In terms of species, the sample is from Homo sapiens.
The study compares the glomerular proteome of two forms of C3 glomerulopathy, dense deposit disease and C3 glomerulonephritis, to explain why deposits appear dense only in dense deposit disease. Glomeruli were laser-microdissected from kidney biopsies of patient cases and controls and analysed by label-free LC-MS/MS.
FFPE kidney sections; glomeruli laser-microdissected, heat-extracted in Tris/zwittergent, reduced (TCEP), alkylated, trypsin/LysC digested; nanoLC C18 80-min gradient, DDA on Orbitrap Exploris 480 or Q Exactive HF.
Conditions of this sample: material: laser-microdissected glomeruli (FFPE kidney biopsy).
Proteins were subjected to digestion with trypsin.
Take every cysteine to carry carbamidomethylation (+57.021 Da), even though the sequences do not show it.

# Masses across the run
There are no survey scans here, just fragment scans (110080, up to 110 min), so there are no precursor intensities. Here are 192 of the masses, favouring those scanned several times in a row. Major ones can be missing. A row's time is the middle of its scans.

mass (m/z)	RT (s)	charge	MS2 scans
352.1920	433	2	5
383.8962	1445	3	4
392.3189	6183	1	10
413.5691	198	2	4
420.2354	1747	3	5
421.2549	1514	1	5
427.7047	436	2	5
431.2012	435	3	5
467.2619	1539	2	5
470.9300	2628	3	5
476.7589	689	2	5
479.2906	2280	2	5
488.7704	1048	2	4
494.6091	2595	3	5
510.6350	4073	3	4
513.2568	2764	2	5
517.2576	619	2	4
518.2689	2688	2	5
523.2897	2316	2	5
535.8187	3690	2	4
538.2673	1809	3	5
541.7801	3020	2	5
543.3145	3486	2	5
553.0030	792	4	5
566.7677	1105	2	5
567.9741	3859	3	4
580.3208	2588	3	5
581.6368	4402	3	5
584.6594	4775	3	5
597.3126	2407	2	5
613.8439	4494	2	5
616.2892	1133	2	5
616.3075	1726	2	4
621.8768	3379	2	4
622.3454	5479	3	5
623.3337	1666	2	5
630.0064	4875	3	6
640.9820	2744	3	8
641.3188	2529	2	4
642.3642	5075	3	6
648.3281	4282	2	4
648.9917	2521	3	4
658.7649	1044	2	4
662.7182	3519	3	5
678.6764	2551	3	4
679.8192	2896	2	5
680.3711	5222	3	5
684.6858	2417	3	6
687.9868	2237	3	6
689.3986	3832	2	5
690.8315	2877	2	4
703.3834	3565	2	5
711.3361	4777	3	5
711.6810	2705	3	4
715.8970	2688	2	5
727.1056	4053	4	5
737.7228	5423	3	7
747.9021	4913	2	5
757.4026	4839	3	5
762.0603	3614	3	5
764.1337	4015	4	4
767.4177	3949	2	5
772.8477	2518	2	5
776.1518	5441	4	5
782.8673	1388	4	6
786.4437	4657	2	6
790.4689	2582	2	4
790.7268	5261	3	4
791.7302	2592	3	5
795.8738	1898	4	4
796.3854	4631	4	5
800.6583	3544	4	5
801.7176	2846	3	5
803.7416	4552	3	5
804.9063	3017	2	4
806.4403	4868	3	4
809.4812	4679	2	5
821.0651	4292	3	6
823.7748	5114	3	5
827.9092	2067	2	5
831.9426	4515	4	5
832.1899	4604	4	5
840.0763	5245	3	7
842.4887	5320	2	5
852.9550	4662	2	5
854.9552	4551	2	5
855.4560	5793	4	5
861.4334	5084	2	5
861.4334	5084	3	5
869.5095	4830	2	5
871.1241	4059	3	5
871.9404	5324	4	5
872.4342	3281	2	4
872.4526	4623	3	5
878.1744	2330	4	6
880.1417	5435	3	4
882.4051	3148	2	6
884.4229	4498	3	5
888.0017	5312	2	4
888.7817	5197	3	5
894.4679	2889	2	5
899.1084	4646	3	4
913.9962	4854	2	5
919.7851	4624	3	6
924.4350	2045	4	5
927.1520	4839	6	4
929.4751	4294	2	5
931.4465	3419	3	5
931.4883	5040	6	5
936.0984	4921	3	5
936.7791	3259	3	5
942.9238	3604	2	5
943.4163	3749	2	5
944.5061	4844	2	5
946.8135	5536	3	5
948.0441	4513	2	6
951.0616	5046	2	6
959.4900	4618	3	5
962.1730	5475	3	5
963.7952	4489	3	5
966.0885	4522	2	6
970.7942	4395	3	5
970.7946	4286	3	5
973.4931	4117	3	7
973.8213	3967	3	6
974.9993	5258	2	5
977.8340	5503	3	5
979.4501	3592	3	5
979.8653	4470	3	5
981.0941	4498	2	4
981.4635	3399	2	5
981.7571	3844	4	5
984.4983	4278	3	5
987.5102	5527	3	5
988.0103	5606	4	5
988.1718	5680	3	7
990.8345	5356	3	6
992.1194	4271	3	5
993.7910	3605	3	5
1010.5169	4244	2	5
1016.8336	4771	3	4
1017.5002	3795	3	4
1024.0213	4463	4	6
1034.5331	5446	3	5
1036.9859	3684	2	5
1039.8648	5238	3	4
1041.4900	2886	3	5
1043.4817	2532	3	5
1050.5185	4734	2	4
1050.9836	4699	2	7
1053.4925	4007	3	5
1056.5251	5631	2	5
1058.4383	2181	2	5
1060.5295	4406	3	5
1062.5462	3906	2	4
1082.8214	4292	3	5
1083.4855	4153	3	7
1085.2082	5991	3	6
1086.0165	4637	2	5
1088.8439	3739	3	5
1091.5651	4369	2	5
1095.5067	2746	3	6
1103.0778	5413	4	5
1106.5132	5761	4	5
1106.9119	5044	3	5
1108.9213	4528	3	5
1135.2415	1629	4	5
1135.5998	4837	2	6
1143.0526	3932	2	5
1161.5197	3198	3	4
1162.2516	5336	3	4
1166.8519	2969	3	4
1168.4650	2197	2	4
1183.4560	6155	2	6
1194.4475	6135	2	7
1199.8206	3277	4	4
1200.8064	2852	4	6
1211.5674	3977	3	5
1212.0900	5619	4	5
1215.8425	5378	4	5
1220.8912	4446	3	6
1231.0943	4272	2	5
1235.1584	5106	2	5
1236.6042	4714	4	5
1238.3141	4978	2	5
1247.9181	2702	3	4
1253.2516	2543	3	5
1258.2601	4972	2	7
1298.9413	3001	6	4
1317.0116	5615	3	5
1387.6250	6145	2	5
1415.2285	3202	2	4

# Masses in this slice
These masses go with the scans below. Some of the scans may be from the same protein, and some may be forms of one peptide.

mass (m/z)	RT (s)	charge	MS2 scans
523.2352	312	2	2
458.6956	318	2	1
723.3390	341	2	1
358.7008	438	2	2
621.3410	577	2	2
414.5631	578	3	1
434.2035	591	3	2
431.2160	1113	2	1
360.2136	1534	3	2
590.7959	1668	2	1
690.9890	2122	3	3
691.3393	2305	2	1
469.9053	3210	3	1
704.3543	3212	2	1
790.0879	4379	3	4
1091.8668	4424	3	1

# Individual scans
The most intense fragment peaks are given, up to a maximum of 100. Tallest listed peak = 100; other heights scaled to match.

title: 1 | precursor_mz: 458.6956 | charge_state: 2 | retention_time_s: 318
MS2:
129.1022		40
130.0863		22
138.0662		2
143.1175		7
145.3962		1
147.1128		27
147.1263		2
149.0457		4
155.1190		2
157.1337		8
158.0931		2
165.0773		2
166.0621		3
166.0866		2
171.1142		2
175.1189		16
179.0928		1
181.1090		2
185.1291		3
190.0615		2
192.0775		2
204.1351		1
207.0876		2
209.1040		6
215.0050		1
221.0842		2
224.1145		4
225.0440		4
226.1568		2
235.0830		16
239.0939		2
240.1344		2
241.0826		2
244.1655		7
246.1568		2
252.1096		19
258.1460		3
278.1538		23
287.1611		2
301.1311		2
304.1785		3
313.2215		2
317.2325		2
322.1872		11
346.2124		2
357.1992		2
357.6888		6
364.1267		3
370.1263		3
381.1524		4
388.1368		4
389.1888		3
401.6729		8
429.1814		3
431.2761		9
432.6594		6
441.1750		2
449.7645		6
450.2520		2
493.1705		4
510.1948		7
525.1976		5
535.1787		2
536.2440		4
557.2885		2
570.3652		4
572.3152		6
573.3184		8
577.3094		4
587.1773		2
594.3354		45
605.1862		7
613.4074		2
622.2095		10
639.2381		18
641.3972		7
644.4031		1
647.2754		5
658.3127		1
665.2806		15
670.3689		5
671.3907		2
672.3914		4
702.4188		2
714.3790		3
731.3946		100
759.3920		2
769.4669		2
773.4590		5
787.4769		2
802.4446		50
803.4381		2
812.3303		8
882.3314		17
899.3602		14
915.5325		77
Top candidate: NHEEEMK
Probability correct: 99%
Peak identities:
* 147.1128 = y(1)
* 278.1538 = y(2)
* 536.2440 = y(4)
* 665.2806 = y(5)
* 401.6729 = y(6)²⁺
* 252.1096 = b(2)
* 381.1524 = b(3)
* 510.1948 = b(4)
* 639.2381 = b(5)
* 129.1022 = y(1)-H2O
* 130.0863 = y(1)-NH3
* 389.1888 = y(3)-H2O
* 647.2754 = y(5)-H2O
* 235.0830 = b(2)-NH3
* 364.1267 = b(3)-NH3
* 493.1705 = b(4)-NH3
* 622.2095 = b(5)-NH3
* 224.1145 = a(2)
* 370.1263 = int EEE-H2O
* 388.1368 = int EEE
* 525.1976 = int HEEE

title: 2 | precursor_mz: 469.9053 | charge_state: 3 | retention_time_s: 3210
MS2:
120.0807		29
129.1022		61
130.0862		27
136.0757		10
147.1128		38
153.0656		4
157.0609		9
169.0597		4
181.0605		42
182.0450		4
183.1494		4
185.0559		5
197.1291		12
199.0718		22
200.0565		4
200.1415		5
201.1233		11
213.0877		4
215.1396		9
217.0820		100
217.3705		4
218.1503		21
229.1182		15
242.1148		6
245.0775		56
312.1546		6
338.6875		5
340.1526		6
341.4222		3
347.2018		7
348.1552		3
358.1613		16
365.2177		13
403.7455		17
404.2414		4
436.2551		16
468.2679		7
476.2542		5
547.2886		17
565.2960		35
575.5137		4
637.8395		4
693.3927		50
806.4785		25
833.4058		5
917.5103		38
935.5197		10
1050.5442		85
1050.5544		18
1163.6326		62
Top candidate: DELDELKEAFAK
Probability correct: 99%
Peak identities:
* 147.1128 = y(1)
* 218.1503 = y(2)
* 365.2177 = y(3)
* 436.2551 = y(4)
* 565.2960 = y(5)
* 693.3927 = y(6)
* 347.2018 = y(6)²⁺
* 806.4785 = y(7)
* 403.7455 = y(7)²⁺
* 935.5197 = y(8)
* 468.2679 = y(8)²⁺
* 1050.5442 = y(9)
* 1163.6326 = y(10)
* 245.0775 = b(2)
* 358.1613 = b(3)
* 129.1022 = y(1)-H2O
* 130.0862 = y(1)-NH3
* 200.1415 = y(2)-H2O
* 201.1233 = y(2)-NH3
* 547.2886 = y(5)-H2O
* 338.6875 = y(6)-NH3²⁺
* 917.5103 = y(8)-H2O
* 637.8395 = y(11)-H2O²⁺
* 340.1526 = b(3)-H2O
* 217.0820 = a(2)
* 229.1182 = int LD
* 348.1552 = int EAF
* 476.2542 = int KEAF
* 120.0807 = imm F

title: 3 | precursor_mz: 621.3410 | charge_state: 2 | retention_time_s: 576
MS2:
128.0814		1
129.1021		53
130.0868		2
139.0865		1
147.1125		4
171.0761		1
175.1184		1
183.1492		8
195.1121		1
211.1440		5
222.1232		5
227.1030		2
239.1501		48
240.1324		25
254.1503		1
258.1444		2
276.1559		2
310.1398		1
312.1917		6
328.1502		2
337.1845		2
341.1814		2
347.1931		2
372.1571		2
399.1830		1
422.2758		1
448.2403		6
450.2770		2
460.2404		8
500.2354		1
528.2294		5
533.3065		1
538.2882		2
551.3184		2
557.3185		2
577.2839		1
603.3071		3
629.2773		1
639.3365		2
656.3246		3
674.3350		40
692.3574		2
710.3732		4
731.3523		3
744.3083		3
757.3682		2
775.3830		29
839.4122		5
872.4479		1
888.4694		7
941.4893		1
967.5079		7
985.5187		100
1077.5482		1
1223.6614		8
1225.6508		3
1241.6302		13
Top candidate: QKPITPETAEK
Probability correct: 99%
Peak identities:
* 147.1125 = y(1)
* 276.1559 = y(2)
* 347.1931 = y(3)
* 448.2403 = y(4)
* 577.2839 = y(5)
* 674.3350 = y(6)
* 775.3830 = y(7)
* 888.4694 = y(8)
* 985.5187 = y(9)
* 129.1021 = y(1)-H2O
* 130.0868 = y(1)-NH3
* 258.1444 = y(2)-H2O
* 656.3246 = y(6)-H2O
* 757.3682 = y(7)-H2O
* 967.5079 = y(9)-H2O
* 239.1501 = b(2)-H2O
* 240.1324 = b(2)-NH3
* 337.1845 = b(3)-NH3
* 551.3184 = b(5)-NH3
* 183.1492 = int PI-CO
* 211.1440 = int PI
* 227.1030 = int PE
* 310.1398 = int TPE-H2O
* 312.1917 = int PIT
* 328.1502 = int TPE
* 528.2294 = int PETAE
* 538.2882 = int PITPE
* 639.3365 = int PITPET

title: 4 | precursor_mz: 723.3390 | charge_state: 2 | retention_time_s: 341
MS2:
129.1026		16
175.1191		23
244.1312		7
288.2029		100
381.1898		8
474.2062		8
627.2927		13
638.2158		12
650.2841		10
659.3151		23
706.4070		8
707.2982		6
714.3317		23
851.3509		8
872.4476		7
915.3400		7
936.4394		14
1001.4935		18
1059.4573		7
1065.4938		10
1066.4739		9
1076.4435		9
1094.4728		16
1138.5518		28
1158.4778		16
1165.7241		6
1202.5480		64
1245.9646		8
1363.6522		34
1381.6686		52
Top candidate: KN(deam)HEEEM(ox)KDLR
Probability correct: 99%
Peak identities:
* 175.1191 = y(1)
* 288.2029 = y(2)
* 936.4394 = y(7)
* 1065.4938 = y(8)
* 1202.5480 = y(9)
* 244.1312 = b(2)
* 381.1898 = b(3)
* 915.3400 = b(7)
* 1158.4778 = b(9)
* 872.4476 = y(7)-CH4SO
* 1001.4935 = y(8)-CH4SO
* 1138.5518 = y(9)-CH4SO
* 650.2841 = y(10)-H2O²⁺
* 851.3509 = b(7)-CH4SO
* 1094.4728 = b(9)-CH4SO
* 714.3317 = prec-H2O²⁺

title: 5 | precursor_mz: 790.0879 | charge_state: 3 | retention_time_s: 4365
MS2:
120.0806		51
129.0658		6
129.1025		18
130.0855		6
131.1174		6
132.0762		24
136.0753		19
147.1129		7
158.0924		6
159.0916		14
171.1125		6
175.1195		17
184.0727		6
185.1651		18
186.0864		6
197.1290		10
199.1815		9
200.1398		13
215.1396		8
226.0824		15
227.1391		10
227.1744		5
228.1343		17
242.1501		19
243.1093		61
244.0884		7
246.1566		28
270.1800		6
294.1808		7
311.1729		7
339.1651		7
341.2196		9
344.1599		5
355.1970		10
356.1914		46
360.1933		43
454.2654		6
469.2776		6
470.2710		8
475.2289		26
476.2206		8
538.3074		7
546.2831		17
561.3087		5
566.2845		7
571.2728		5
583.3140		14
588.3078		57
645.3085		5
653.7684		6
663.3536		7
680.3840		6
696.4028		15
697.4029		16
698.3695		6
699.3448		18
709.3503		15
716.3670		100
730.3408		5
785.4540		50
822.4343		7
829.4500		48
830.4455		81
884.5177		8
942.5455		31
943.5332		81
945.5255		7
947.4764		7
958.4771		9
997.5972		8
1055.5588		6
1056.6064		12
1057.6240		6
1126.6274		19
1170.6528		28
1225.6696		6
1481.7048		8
Top candidate: NQILNLTTDNAN(deam)ILLQIDNAR
Probability correct: 35%
Peak identities:
* 175.1195 = y(1)
* 246.1566 = y(2)
* 360.1933 = y(3)
* 475.2289 = y(4)
* 588.3078 = y(5)
* 716.3670 = y(6)
* 829.4500 = y(7)
* 942.5455 = y(8)
* 1170.6528 = y(10)
* 243.1093 = b(2)
* 356.1914 = b(3)
* 469.2776 = b(4)
* 583.3140 = b(5)
* 696.4028 = b(6)
* 158.0924 = y(1)-NH3
* 571.2728 = y(5)-NH3
* 698.3695 = y(6)-H2O
* 699.3448 = y(6)-NH3
* 226.0824 = b(2)-NH3
* 339.1651 = b(3)-NH3
* 566.2845 = b(5)-NH3
* 186.0864 = int NA
* 197.1290 = int LT-H2O
* 199.1815 = int IL-CO
* 200.1398 = int LN-CO
* 215.1396 = int LT
* 227.1744 = int IL
* 228.1343 = int LN
* 242.1501 = int QI
* 341.2196 = int ILN

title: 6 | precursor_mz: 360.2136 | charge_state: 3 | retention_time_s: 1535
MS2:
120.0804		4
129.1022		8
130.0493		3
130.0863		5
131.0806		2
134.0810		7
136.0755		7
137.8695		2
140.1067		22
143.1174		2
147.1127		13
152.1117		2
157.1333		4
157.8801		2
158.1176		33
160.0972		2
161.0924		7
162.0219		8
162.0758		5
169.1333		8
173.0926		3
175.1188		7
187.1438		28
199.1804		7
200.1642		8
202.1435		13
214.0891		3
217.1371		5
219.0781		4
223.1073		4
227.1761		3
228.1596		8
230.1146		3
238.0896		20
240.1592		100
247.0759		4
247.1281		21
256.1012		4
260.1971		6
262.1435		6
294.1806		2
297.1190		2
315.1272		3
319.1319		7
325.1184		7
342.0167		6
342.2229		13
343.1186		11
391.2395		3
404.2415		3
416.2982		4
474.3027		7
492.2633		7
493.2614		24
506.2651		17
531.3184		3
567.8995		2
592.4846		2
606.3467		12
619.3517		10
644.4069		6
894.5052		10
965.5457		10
Top candidate: LASYLDK(me)VR
Probability correct: 35%
Next best: LASYLEKVR [5%]
More than one sequence is compatible with the scan.
Peak identities (first sequence):
* 175.1188 = y(1)
* 416.2982 = y(3)
* 531.3184 = y(4)
* 644.4069 = y(5)
* 404.2415 = y(6)²⁺
* 894.5052 = y(7)
* 965.5457 = y(8)
* 157.1333 = a(2)
* 136.0755 = imm Y

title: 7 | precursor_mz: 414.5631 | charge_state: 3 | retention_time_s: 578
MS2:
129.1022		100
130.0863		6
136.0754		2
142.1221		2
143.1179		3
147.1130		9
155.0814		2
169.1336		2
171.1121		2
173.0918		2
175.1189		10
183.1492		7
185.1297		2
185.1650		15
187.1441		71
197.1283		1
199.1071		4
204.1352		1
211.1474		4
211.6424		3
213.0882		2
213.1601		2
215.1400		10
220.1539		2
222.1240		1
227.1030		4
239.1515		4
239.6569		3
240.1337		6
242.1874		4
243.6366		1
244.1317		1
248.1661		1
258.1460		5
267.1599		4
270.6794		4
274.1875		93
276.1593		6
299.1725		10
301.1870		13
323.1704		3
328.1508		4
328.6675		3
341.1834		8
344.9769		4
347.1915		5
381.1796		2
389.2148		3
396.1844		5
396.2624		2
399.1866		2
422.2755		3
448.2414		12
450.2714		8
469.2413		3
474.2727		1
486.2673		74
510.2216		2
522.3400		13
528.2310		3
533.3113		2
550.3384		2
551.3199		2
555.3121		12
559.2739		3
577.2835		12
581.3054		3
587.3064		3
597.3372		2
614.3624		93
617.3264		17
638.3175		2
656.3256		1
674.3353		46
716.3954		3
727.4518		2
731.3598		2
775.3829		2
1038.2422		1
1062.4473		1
The same neutral mass as scan 3, in a different charge state and at about the same time. Recurring here: that scan's y(1), y(2), y(3), y(4), y(5), y(6) and y(7).
Top candidate: QKPITPETAEK
Probability correct: 99%
Peak identities:
* 147.1130 = y(1)
* 276.1593 = y(2)
* 347.1915 = y(3)
* 448.2414 = y(4)
* 577.2835 = y(5)
* 674.3353 = y(6)
* 775.3829 = y(7)
* 129.1022 = y(1)-H2O
* 130.0863 = y(1)-NH3
* 258.1460 = y(2)-H2O
* 559.2739 = y(5)-H2O
* 656.3256 = y(6)-H2O
* 328.6675 = y(6)-H2O²⁺
* 239.1515 = b(2)-H2O
* 240.1337 = b(2)-NH3
* 450.2714 = b(4)-NH3
* 550.3384 = b(5)-H2O
* 551.3199 = b(5)-NH3
* 389.2148 = b(7)-NH3²⁺
Probably co-isolated: TIKPDVR (2+), giving y(1) 175.1189, b(2) 215.1400, y(2) 274.1875, y(4) 486.2673, b(5) 555.3121, y(5) 614.3624, y(6) 727.4518

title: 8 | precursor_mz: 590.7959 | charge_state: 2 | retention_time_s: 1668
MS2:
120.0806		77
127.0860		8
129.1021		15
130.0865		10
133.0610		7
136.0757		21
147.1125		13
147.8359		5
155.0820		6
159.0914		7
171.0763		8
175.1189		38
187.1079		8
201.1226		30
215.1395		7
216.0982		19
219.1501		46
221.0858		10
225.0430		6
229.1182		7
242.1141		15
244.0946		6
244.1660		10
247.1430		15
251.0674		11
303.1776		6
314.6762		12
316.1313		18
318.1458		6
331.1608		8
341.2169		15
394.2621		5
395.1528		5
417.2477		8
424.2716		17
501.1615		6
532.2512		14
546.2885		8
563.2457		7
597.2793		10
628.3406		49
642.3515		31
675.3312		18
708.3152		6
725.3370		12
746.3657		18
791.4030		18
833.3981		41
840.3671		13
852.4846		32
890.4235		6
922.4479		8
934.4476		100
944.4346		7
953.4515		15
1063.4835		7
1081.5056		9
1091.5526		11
Top candidate: VFTSAEELER
Probability correct: 99%
Peak identities:
* 175.1189 = y(1)
* 417.2477 = y(3)
* 546.2885 = y(4)
* 675.3312 = y(5)
* 746.3657 = y(6)
* 833.3981 = y(7)
* 934.4476 = y(8)
* 1081.5056 = y(9)
* 247.1430 = b(2)
* 532.2512 = y(9)-H2O²⁺
* 219.1501 = a(2)
* 120.0806 = imm F

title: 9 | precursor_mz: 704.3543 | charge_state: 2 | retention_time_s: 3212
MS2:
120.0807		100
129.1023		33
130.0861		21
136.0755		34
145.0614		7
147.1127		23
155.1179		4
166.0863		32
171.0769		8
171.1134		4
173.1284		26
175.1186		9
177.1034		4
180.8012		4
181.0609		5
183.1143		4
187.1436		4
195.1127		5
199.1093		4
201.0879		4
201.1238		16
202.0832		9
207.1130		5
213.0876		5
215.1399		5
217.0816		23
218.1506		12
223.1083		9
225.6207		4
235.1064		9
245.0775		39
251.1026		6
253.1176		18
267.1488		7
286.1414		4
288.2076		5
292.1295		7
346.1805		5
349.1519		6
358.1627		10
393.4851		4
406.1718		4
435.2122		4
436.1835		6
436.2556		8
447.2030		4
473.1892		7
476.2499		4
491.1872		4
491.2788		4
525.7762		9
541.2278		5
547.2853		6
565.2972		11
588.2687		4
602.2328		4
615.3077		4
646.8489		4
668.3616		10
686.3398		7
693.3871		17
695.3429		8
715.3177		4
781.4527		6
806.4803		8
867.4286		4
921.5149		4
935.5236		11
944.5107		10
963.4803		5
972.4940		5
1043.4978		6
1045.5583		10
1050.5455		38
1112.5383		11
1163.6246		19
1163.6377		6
The same neutral mass as scan 2, in a different charge state and at about the same time. Recurring here: that scan's y(2), y(4), y(5), y(6), y(7), y(8), y(9) and y(10).
Top candidate: DELDELKEAFAK
Probability correct: 99%
Peak identities:
* 147.1127 = y(1)
* 218.1506 = y(2)
* 436.2556 = y(4)
* 565.2972 = y(5)
* 693.3871 = y(6)
* 806.4803 = y(7)
* 935.5236 = y(8)
* 1050.5455 = y(9)
* 525.7762 = y(9)²⁺
* 1163.6246 = y(10)
* 646.8489 = y(11)²⁺
* 245.0775 = b(2)
* 358.1627 = b(3)
* 473.1892 = b(4)
* 602.2328 = b(5)
* 715.3177 = b(6)
* 1043.4978 = b(9)
* 129.1023 = y(1)-H2O
* 130.0861 = y(1)-NH3
* 201.1238 = y(2)-NH3
* 547.2853 = y(5)-H2O
* 217.0816 = a(2)
* 695.3429 = prec-H2O²⁺
* 201.0879 = int EA
* 476.2499 = int KEAF
* 120.0807 = imm F
Probably co-isolated: YSLTYIYTGLSK (2+), giving b(2) 251.1026, y(6) 668.3616, y(7) 781.4527, y(8) 944.5107, y(9) 1045.5583

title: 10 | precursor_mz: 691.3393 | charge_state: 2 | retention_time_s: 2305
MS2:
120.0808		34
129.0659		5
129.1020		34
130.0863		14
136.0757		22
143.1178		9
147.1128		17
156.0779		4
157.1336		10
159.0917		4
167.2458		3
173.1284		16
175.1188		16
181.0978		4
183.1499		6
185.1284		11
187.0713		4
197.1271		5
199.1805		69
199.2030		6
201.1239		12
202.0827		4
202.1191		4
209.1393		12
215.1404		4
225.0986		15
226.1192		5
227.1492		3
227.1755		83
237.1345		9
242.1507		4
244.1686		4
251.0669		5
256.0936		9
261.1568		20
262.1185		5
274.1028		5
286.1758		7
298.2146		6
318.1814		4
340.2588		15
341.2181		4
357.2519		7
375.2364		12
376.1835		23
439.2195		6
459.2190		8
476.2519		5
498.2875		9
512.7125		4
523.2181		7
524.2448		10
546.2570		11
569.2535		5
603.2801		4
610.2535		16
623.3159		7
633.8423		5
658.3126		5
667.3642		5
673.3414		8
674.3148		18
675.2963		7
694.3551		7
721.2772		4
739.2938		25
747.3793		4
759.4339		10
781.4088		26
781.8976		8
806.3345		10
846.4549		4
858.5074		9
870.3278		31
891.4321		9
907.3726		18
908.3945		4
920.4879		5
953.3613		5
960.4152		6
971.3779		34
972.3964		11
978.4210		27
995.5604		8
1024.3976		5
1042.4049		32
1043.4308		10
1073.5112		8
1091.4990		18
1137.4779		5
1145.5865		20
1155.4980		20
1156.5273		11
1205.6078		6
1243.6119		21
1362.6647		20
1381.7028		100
Top candidate: LLLATMESM(ox)N(deam)GGK
Probability correct: 99%
Peak identities:
* 147.1128 = y(1)
* 261.1568 = y(3)
* 376.1835 = y(4)
* 523.2181 = y(5)
* 610.2535 = y(6)
* 739.2938 = y(7)
* 870.3278 = y(8)
* 971.3779 = y(9)
* 1042.4049 = y(10)
* 1155.4980 = y(11)
* 227.1755 = b(2)
* 340.2588 = b(3)
* 129.1020 = y(1)-H2O
* 130.0863 = y(1)-NH3
* 459.2190 = y(5)-CH4SO
* 675.2963 = y(7)-CH4SO
* 721.2772 = y(7)-H2O
* 806.3345 = y(8)-CH4SO
* 953.3613 = y(9)-H2O
* 978.4210 = y(10)-CH4SO
* 1024.3976 = y(10)-H2O
* 512.7125 = y(10)-H2O²⁺
* 1091.4990 = y(11)-CH4SO
* 1137.4779 = y(11)-H2O
* 569.2535 = y(11)-H2O²⁺
* 199.1805 = a(2)
* 286.1758 = int LAT
* 298.2146 = int LLA

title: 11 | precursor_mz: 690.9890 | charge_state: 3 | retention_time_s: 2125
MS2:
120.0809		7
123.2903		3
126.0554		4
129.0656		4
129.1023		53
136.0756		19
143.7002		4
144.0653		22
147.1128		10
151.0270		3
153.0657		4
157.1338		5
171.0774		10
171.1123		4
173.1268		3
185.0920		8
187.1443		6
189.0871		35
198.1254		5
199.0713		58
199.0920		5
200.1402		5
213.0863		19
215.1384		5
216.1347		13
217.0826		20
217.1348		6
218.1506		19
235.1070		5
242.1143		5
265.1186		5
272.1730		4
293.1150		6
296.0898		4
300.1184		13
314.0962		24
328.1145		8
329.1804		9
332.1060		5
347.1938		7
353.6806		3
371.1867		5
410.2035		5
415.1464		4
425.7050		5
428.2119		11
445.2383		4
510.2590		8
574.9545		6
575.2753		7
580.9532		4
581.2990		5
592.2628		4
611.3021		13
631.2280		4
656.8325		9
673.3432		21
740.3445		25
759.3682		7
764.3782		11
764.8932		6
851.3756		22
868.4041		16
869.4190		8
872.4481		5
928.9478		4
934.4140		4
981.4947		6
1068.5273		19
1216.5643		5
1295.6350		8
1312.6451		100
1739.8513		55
Top candidate: DTDPDSKPFSLQETYEAK
Probability correct: 99%
Peak identities:
* 147.1128 = y(1)
* 218.1506 = y(2)
* 347.1938 = y(3)
* 510.2590 = y(4)
* 611.3021 = y(5)
* 740.3445 = y(6)
* 868.4041 = y(7)
* 981.4947 = y(8)
* 1068.5273 = y(9)
* 1312.6451 = y(11)
* 656.8325 = y(11)²⁺
* 764.3782 = y(13)²⁺
* 1739.8513 = y(15)
* 217.0826 = b(2)
* 332.1060 = b(3)
* 631.2280 = b(6)
* 129.1023 = y(1)-H2O
* 200.1402 = y(2)-H2O
* 329.1804 = y(3)-H2O
* 851.3756 = y(7)-NH3
* 425.7050 = y(7)-H2O²⁺
* 1295.6350 = y(11)-NH3
* 199.0713 = b(2)-H2O
* 314.0962 = b(3)-H2O
* 189.0871 = a(2)
* 185.0920 = int DP-CO
* 198.1254 = int SK-H2O
* 213.0863 = int DP
* 216.1347 = int SK
* 235.1070 = int FS
* 265.1186 = int TY
* 293.1150 = int YE
* 300.1184 = int PDS
* 328.1145 = int DPD
* 415.1464 = int DPDS
* 428.2119 = int PDSK
* 120.0809 = imm F
* 136.0756 = imm Y

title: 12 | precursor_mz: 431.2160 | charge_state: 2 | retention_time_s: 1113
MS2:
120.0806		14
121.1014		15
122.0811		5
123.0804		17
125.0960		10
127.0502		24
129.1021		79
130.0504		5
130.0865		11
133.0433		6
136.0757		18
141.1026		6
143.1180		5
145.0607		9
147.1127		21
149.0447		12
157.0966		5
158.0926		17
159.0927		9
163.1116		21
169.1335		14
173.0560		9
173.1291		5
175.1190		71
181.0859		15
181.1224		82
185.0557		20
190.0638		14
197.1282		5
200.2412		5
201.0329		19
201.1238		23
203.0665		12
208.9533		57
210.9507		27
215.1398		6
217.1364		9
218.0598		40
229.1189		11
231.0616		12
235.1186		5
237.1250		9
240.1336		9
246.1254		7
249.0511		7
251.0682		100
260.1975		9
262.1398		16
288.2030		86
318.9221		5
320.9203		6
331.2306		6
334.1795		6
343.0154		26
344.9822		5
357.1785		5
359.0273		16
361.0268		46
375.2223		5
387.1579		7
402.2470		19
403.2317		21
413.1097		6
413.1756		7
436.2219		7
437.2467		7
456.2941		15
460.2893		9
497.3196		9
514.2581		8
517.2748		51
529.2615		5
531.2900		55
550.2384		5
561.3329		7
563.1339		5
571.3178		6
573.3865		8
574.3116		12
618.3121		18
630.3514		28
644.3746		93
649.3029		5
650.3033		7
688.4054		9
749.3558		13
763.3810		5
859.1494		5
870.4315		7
Top candidate: GCLQDLR
Probability correct: 95%
Peak identities:
* 175.1190 = y(1)
* 288.2030 = y(2)
* 403.2317 = y(3)
* 531.2900 = y(4)
* 644.3746 = y(5)
* 218.0598 = b(2)
* 158.0926 = y(1)-NH3
* 514.2581 = y(4)-NH3
* 190.0638 = a(2)
* 357.1785 = int LQD
* 133.0433 = imm C(cam)

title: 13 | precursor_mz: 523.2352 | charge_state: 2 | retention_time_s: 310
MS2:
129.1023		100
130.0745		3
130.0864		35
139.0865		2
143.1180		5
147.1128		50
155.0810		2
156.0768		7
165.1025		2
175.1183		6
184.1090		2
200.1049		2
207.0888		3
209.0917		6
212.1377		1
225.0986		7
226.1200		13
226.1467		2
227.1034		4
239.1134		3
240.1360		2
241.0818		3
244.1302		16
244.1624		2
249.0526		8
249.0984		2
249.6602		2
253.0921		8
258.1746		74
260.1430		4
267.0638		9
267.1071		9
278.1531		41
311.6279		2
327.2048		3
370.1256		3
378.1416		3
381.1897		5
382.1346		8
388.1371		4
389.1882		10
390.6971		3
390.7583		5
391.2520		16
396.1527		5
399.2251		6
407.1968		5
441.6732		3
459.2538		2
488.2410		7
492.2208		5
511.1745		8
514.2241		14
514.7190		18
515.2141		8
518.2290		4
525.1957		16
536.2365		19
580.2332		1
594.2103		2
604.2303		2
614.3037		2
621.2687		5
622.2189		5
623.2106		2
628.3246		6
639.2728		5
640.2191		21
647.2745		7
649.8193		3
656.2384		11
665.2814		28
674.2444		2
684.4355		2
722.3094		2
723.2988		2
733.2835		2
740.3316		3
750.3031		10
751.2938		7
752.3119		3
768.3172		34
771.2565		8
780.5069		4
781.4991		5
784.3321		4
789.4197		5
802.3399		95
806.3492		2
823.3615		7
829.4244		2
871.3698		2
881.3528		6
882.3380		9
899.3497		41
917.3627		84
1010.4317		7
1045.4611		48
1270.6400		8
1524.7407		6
Against scan 1, this peptide measures about 129.08 Da heavier. Shared peaks include scan 1's y(1), y(2), y(4) and y(5). Moved by the same mass: scan 1's b(2) to 381.1897 (b(3) here), b(4) to 639.2728 (b(5) here), b(5) to 768.3172 (b(6) here).
Top candidate: KN(deam)HEEEMK
Probability correct: 99%
Peak identities:
* 147.1128 = y(1)
* 278.1531 = y(2)
* 407.1968 = y(3)
* 536.2365 = y(4)
* 665.2814 = y(5)
* 802.3399 = y(6)
* 917.3627 = y(7)
* 244.1302 = b(2)
* 381.1897 = b(3)
* 639.2728 = b(5)
* 768.3172 = b(6)
* 899.3497 = b(7)
* 129.1023 = y(1)-H2O
* 130.0864 = y(1)-NH3
* 260.1430 = y(2)-H2O
* 389.1882 = y(3)-H2O
* 518.2290 = y(4)-H2O
* 647.2745 = y(5)-H2O
* 784.3321 = y(6)-H2O
* 226.1200 = b(2)-H2O
* 227.1034 = b(2)-NH3
* 492.2208 = b(4)-H2O
* 621.2687 = b(5)-H2O
* 311.6279 = b(5)-NH3²⁺
* 750.3031 = b(6)-H2O
* 751.2938 = b(6)-NH3
* 881.3528 = b(7)-H2O
* 882.3380 = b(7)-NH3
* 441.6732 = b(7)-NH3²⁺
* 514.2241 = prec-H2O²⁺
* 514.7190 = prec-NH3²⁺
* 1045.4611 = prec
* 225.0986 = int N(deam)H-CO
* 239.1134 = int HE-CO
* 249.0984 = int HE-H2O
* 253.0921 = int N(deam)H
* 267.1071 = int HE
* 370.1256 = int EEE-H2O
* 378.1416 = int HEE-H2O
* 382.1346 = int N(deam)HE
* 388.1371 = int EEE
* 396.1527 = int HEE
* 511.1745 = int N(deam)HEE
* 525.1957 = int HEEE

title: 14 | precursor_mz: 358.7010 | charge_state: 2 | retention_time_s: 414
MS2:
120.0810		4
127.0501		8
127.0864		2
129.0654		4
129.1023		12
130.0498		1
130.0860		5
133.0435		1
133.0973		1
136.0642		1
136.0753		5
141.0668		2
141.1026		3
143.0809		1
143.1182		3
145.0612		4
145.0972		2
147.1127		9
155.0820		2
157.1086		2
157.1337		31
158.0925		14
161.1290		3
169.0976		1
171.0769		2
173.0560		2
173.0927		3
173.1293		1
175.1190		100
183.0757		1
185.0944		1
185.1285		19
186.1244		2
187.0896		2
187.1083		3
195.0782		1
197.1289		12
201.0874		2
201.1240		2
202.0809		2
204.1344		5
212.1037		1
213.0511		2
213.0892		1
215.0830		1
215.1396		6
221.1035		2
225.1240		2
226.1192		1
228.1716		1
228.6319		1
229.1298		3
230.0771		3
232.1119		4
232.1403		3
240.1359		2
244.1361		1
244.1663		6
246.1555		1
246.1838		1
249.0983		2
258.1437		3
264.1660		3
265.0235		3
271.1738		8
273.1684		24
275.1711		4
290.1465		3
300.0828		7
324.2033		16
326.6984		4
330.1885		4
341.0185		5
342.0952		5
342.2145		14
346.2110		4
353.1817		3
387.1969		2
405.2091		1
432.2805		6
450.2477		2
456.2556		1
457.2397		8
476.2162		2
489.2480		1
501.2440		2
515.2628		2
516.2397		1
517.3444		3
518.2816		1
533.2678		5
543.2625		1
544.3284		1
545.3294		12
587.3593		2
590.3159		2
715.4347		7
Top candidate: ELQAAGK
Probability correct: 90%
Peak identities:
* 147.1127 = y(1)
* 204.1344 = y(2)
* 275.1711 = y(3)
* 346.2110 = y(4)
* 129.1023 = y(1)-H2O
* 130.0860 = y(1)-NH3
* 186.1244 = y(2)-H2O
* 187.1083 = y(2)-NH3
* 258.1437 = y(3)-NH3
* 457.2397 = y(5)-NH3
* 225.1240 = b(2)-H2O
* 353.1817 = b(3)-H2O
* 215.1396 = a(2)

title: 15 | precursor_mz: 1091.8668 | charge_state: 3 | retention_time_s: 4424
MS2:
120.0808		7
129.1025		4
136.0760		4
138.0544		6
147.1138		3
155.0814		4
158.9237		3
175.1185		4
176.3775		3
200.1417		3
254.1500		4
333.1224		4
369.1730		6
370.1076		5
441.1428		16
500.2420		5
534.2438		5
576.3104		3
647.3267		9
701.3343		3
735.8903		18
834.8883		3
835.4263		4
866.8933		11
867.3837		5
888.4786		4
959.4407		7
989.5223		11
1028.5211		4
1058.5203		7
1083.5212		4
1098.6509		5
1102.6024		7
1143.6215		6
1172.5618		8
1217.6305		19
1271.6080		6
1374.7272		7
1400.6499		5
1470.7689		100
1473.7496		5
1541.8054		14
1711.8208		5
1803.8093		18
Top candidate: DLRN(deam)VSTGDVNVEM(ox)NAAPGVDLTQLLNNMR
Probability correct: 90%
Peak identities:
* 175.1185 = y(1)
* 534.2438 = y(4)
* 647.3267 = y(5)
* 888.4786 = y(7)
* 989.5223 = y(8)
* 1102.6024 = y(9)
* 1217.6305 = y(10)
* 1470.7689 = y(13)
* 735.8903 = y(13)²⁺
* 1541.8054 = y(14)
* 500.2420 = b(4)
* 959.4407 = b(9)
* 1058.5203 = b(10)
* 1172.5618 = b(11)
* 1271.6080 = b(12)
* 1400.6499 = b(13)
* 866.8933 = b(16)²⁺
* 1803.8093 = b(17)
* 155.0814 = int PG
* 254.1500 = int PGV
* 333.1224 = int M(ox)NA
* 369.1730 = int PGVD

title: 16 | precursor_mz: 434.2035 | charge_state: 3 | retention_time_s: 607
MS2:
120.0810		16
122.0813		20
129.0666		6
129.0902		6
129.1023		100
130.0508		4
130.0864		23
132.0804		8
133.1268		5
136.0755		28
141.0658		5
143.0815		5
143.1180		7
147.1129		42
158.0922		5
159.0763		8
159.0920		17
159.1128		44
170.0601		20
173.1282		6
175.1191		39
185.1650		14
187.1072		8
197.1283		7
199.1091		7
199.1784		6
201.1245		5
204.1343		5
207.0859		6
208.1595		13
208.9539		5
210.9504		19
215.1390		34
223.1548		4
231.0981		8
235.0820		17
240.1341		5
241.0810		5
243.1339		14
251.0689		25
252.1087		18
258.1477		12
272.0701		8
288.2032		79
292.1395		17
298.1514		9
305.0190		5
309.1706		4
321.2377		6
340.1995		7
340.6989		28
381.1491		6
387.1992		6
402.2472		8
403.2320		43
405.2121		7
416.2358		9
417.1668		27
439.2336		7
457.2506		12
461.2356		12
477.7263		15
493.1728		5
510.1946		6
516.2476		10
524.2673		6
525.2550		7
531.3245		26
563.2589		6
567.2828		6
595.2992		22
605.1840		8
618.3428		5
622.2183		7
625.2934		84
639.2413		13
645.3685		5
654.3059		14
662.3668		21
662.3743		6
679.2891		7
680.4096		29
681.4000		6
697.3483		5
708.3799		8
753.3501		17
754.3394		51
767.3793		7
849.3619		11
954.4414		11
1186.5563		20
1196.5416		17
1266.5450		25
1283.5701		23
Relative to scan 1, this peptide measures about 384.21 Da heavier. Recurring here: that scan's b(2), b(3), b(4) and b(5). Moved by the same mass: that scan's y(1) to 531.3245 (y(4) here), y(2) to 662.3668 (y(5) here).
Top candidate: NHEEEMKDLR
Probability correct: 99%
Peak identities:
* 175.1191 = y(1)
* 288.2032 = y(2)
* 403.2320 = y(3)
* 531.3245 = y(4)
* 662.3668 = y(5)
* 525.2550 = y(8)²⁺
* 1186.5563 = y(9)
* 252.1087 = b(2)
* 381.1491 = b(3)
* 510.1946 = b(4)
* 639.2413 = b(5)
* 158.0922 = y(1)-NH3
* 387.1992 = y(6)-H2O²⁺
* 516.2476 = y(8)-H2O²⁺
* 235.0820 = b(2)-NH3
* 493.1728 = b(4)-NH3
* 622.2183 = b(5)-NH3
Probably co-isolated: HRTEALMDAQK (3+), giving y(1) 147.1129, y(4) 461.2356, b(5) 595.2992, b(6) 708.3799, b(8) 954.4414

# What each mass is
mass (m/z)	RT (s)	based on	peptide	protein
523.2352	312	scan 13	KN(deam)HEEEMK	KRT10 (or a close relative), a contaminant
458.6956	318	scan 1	NHEEEMK	KRT10 (or a close relative), a contaminant
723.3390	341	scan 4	KN(deam)HEEEM(ox)KDLR	KRT10 (or a close relative), a contaminant
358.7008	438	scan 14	ELQAAGK	GPI
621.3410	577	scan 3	QKPITPETAEK	CDC42
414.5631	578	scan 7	QKPITPETAEK	CDC42
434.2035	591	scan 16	NHEEEMKDLR	KRT10 (or a close relative), a contaminant
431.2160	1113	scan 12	GCLQDLR	CRB2
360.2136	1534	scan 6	LASYLDK(me)VR (only a guess)	KRT10 (or a close relative), a contaminant, if the peptide is right
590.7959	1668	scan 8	VFTSAEELER	EVA1B (or a close relative)
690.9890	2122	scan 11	DTDPDSKPFSLQETYEAK	SEPTIN11 (or a close relative)
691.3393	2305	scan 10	LLLATMESM(ox)N(deam)GGK	ALDH1A1
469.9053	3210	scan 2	DELDELKEAFAK	PLS3
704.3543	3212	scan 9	DELDELKEAFAK	PLS3
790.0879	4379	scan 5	NQILNLTTDNAN(deam)ILLQIDNAR (only a guess)	KRT10 (or a close relative), a contaminant, if the peptide is right
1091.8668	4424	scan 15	DLRN(deam)VSTGDVNVEM(ox)NAAPGVDLTQLLNNMR	KRT10 (or a close relative), a contaminant

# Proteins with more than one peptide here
- Scans 1, 4, 13, 15 and 16: 5 peptides of Keratin, type I cytoskeletal 10 (KRT10, P13645), a common contaminant. These scans cover residues 285-322 of its 584 residues. 2 of the peptides could also come from a close relative. Scans 5 and 6 may belong here too.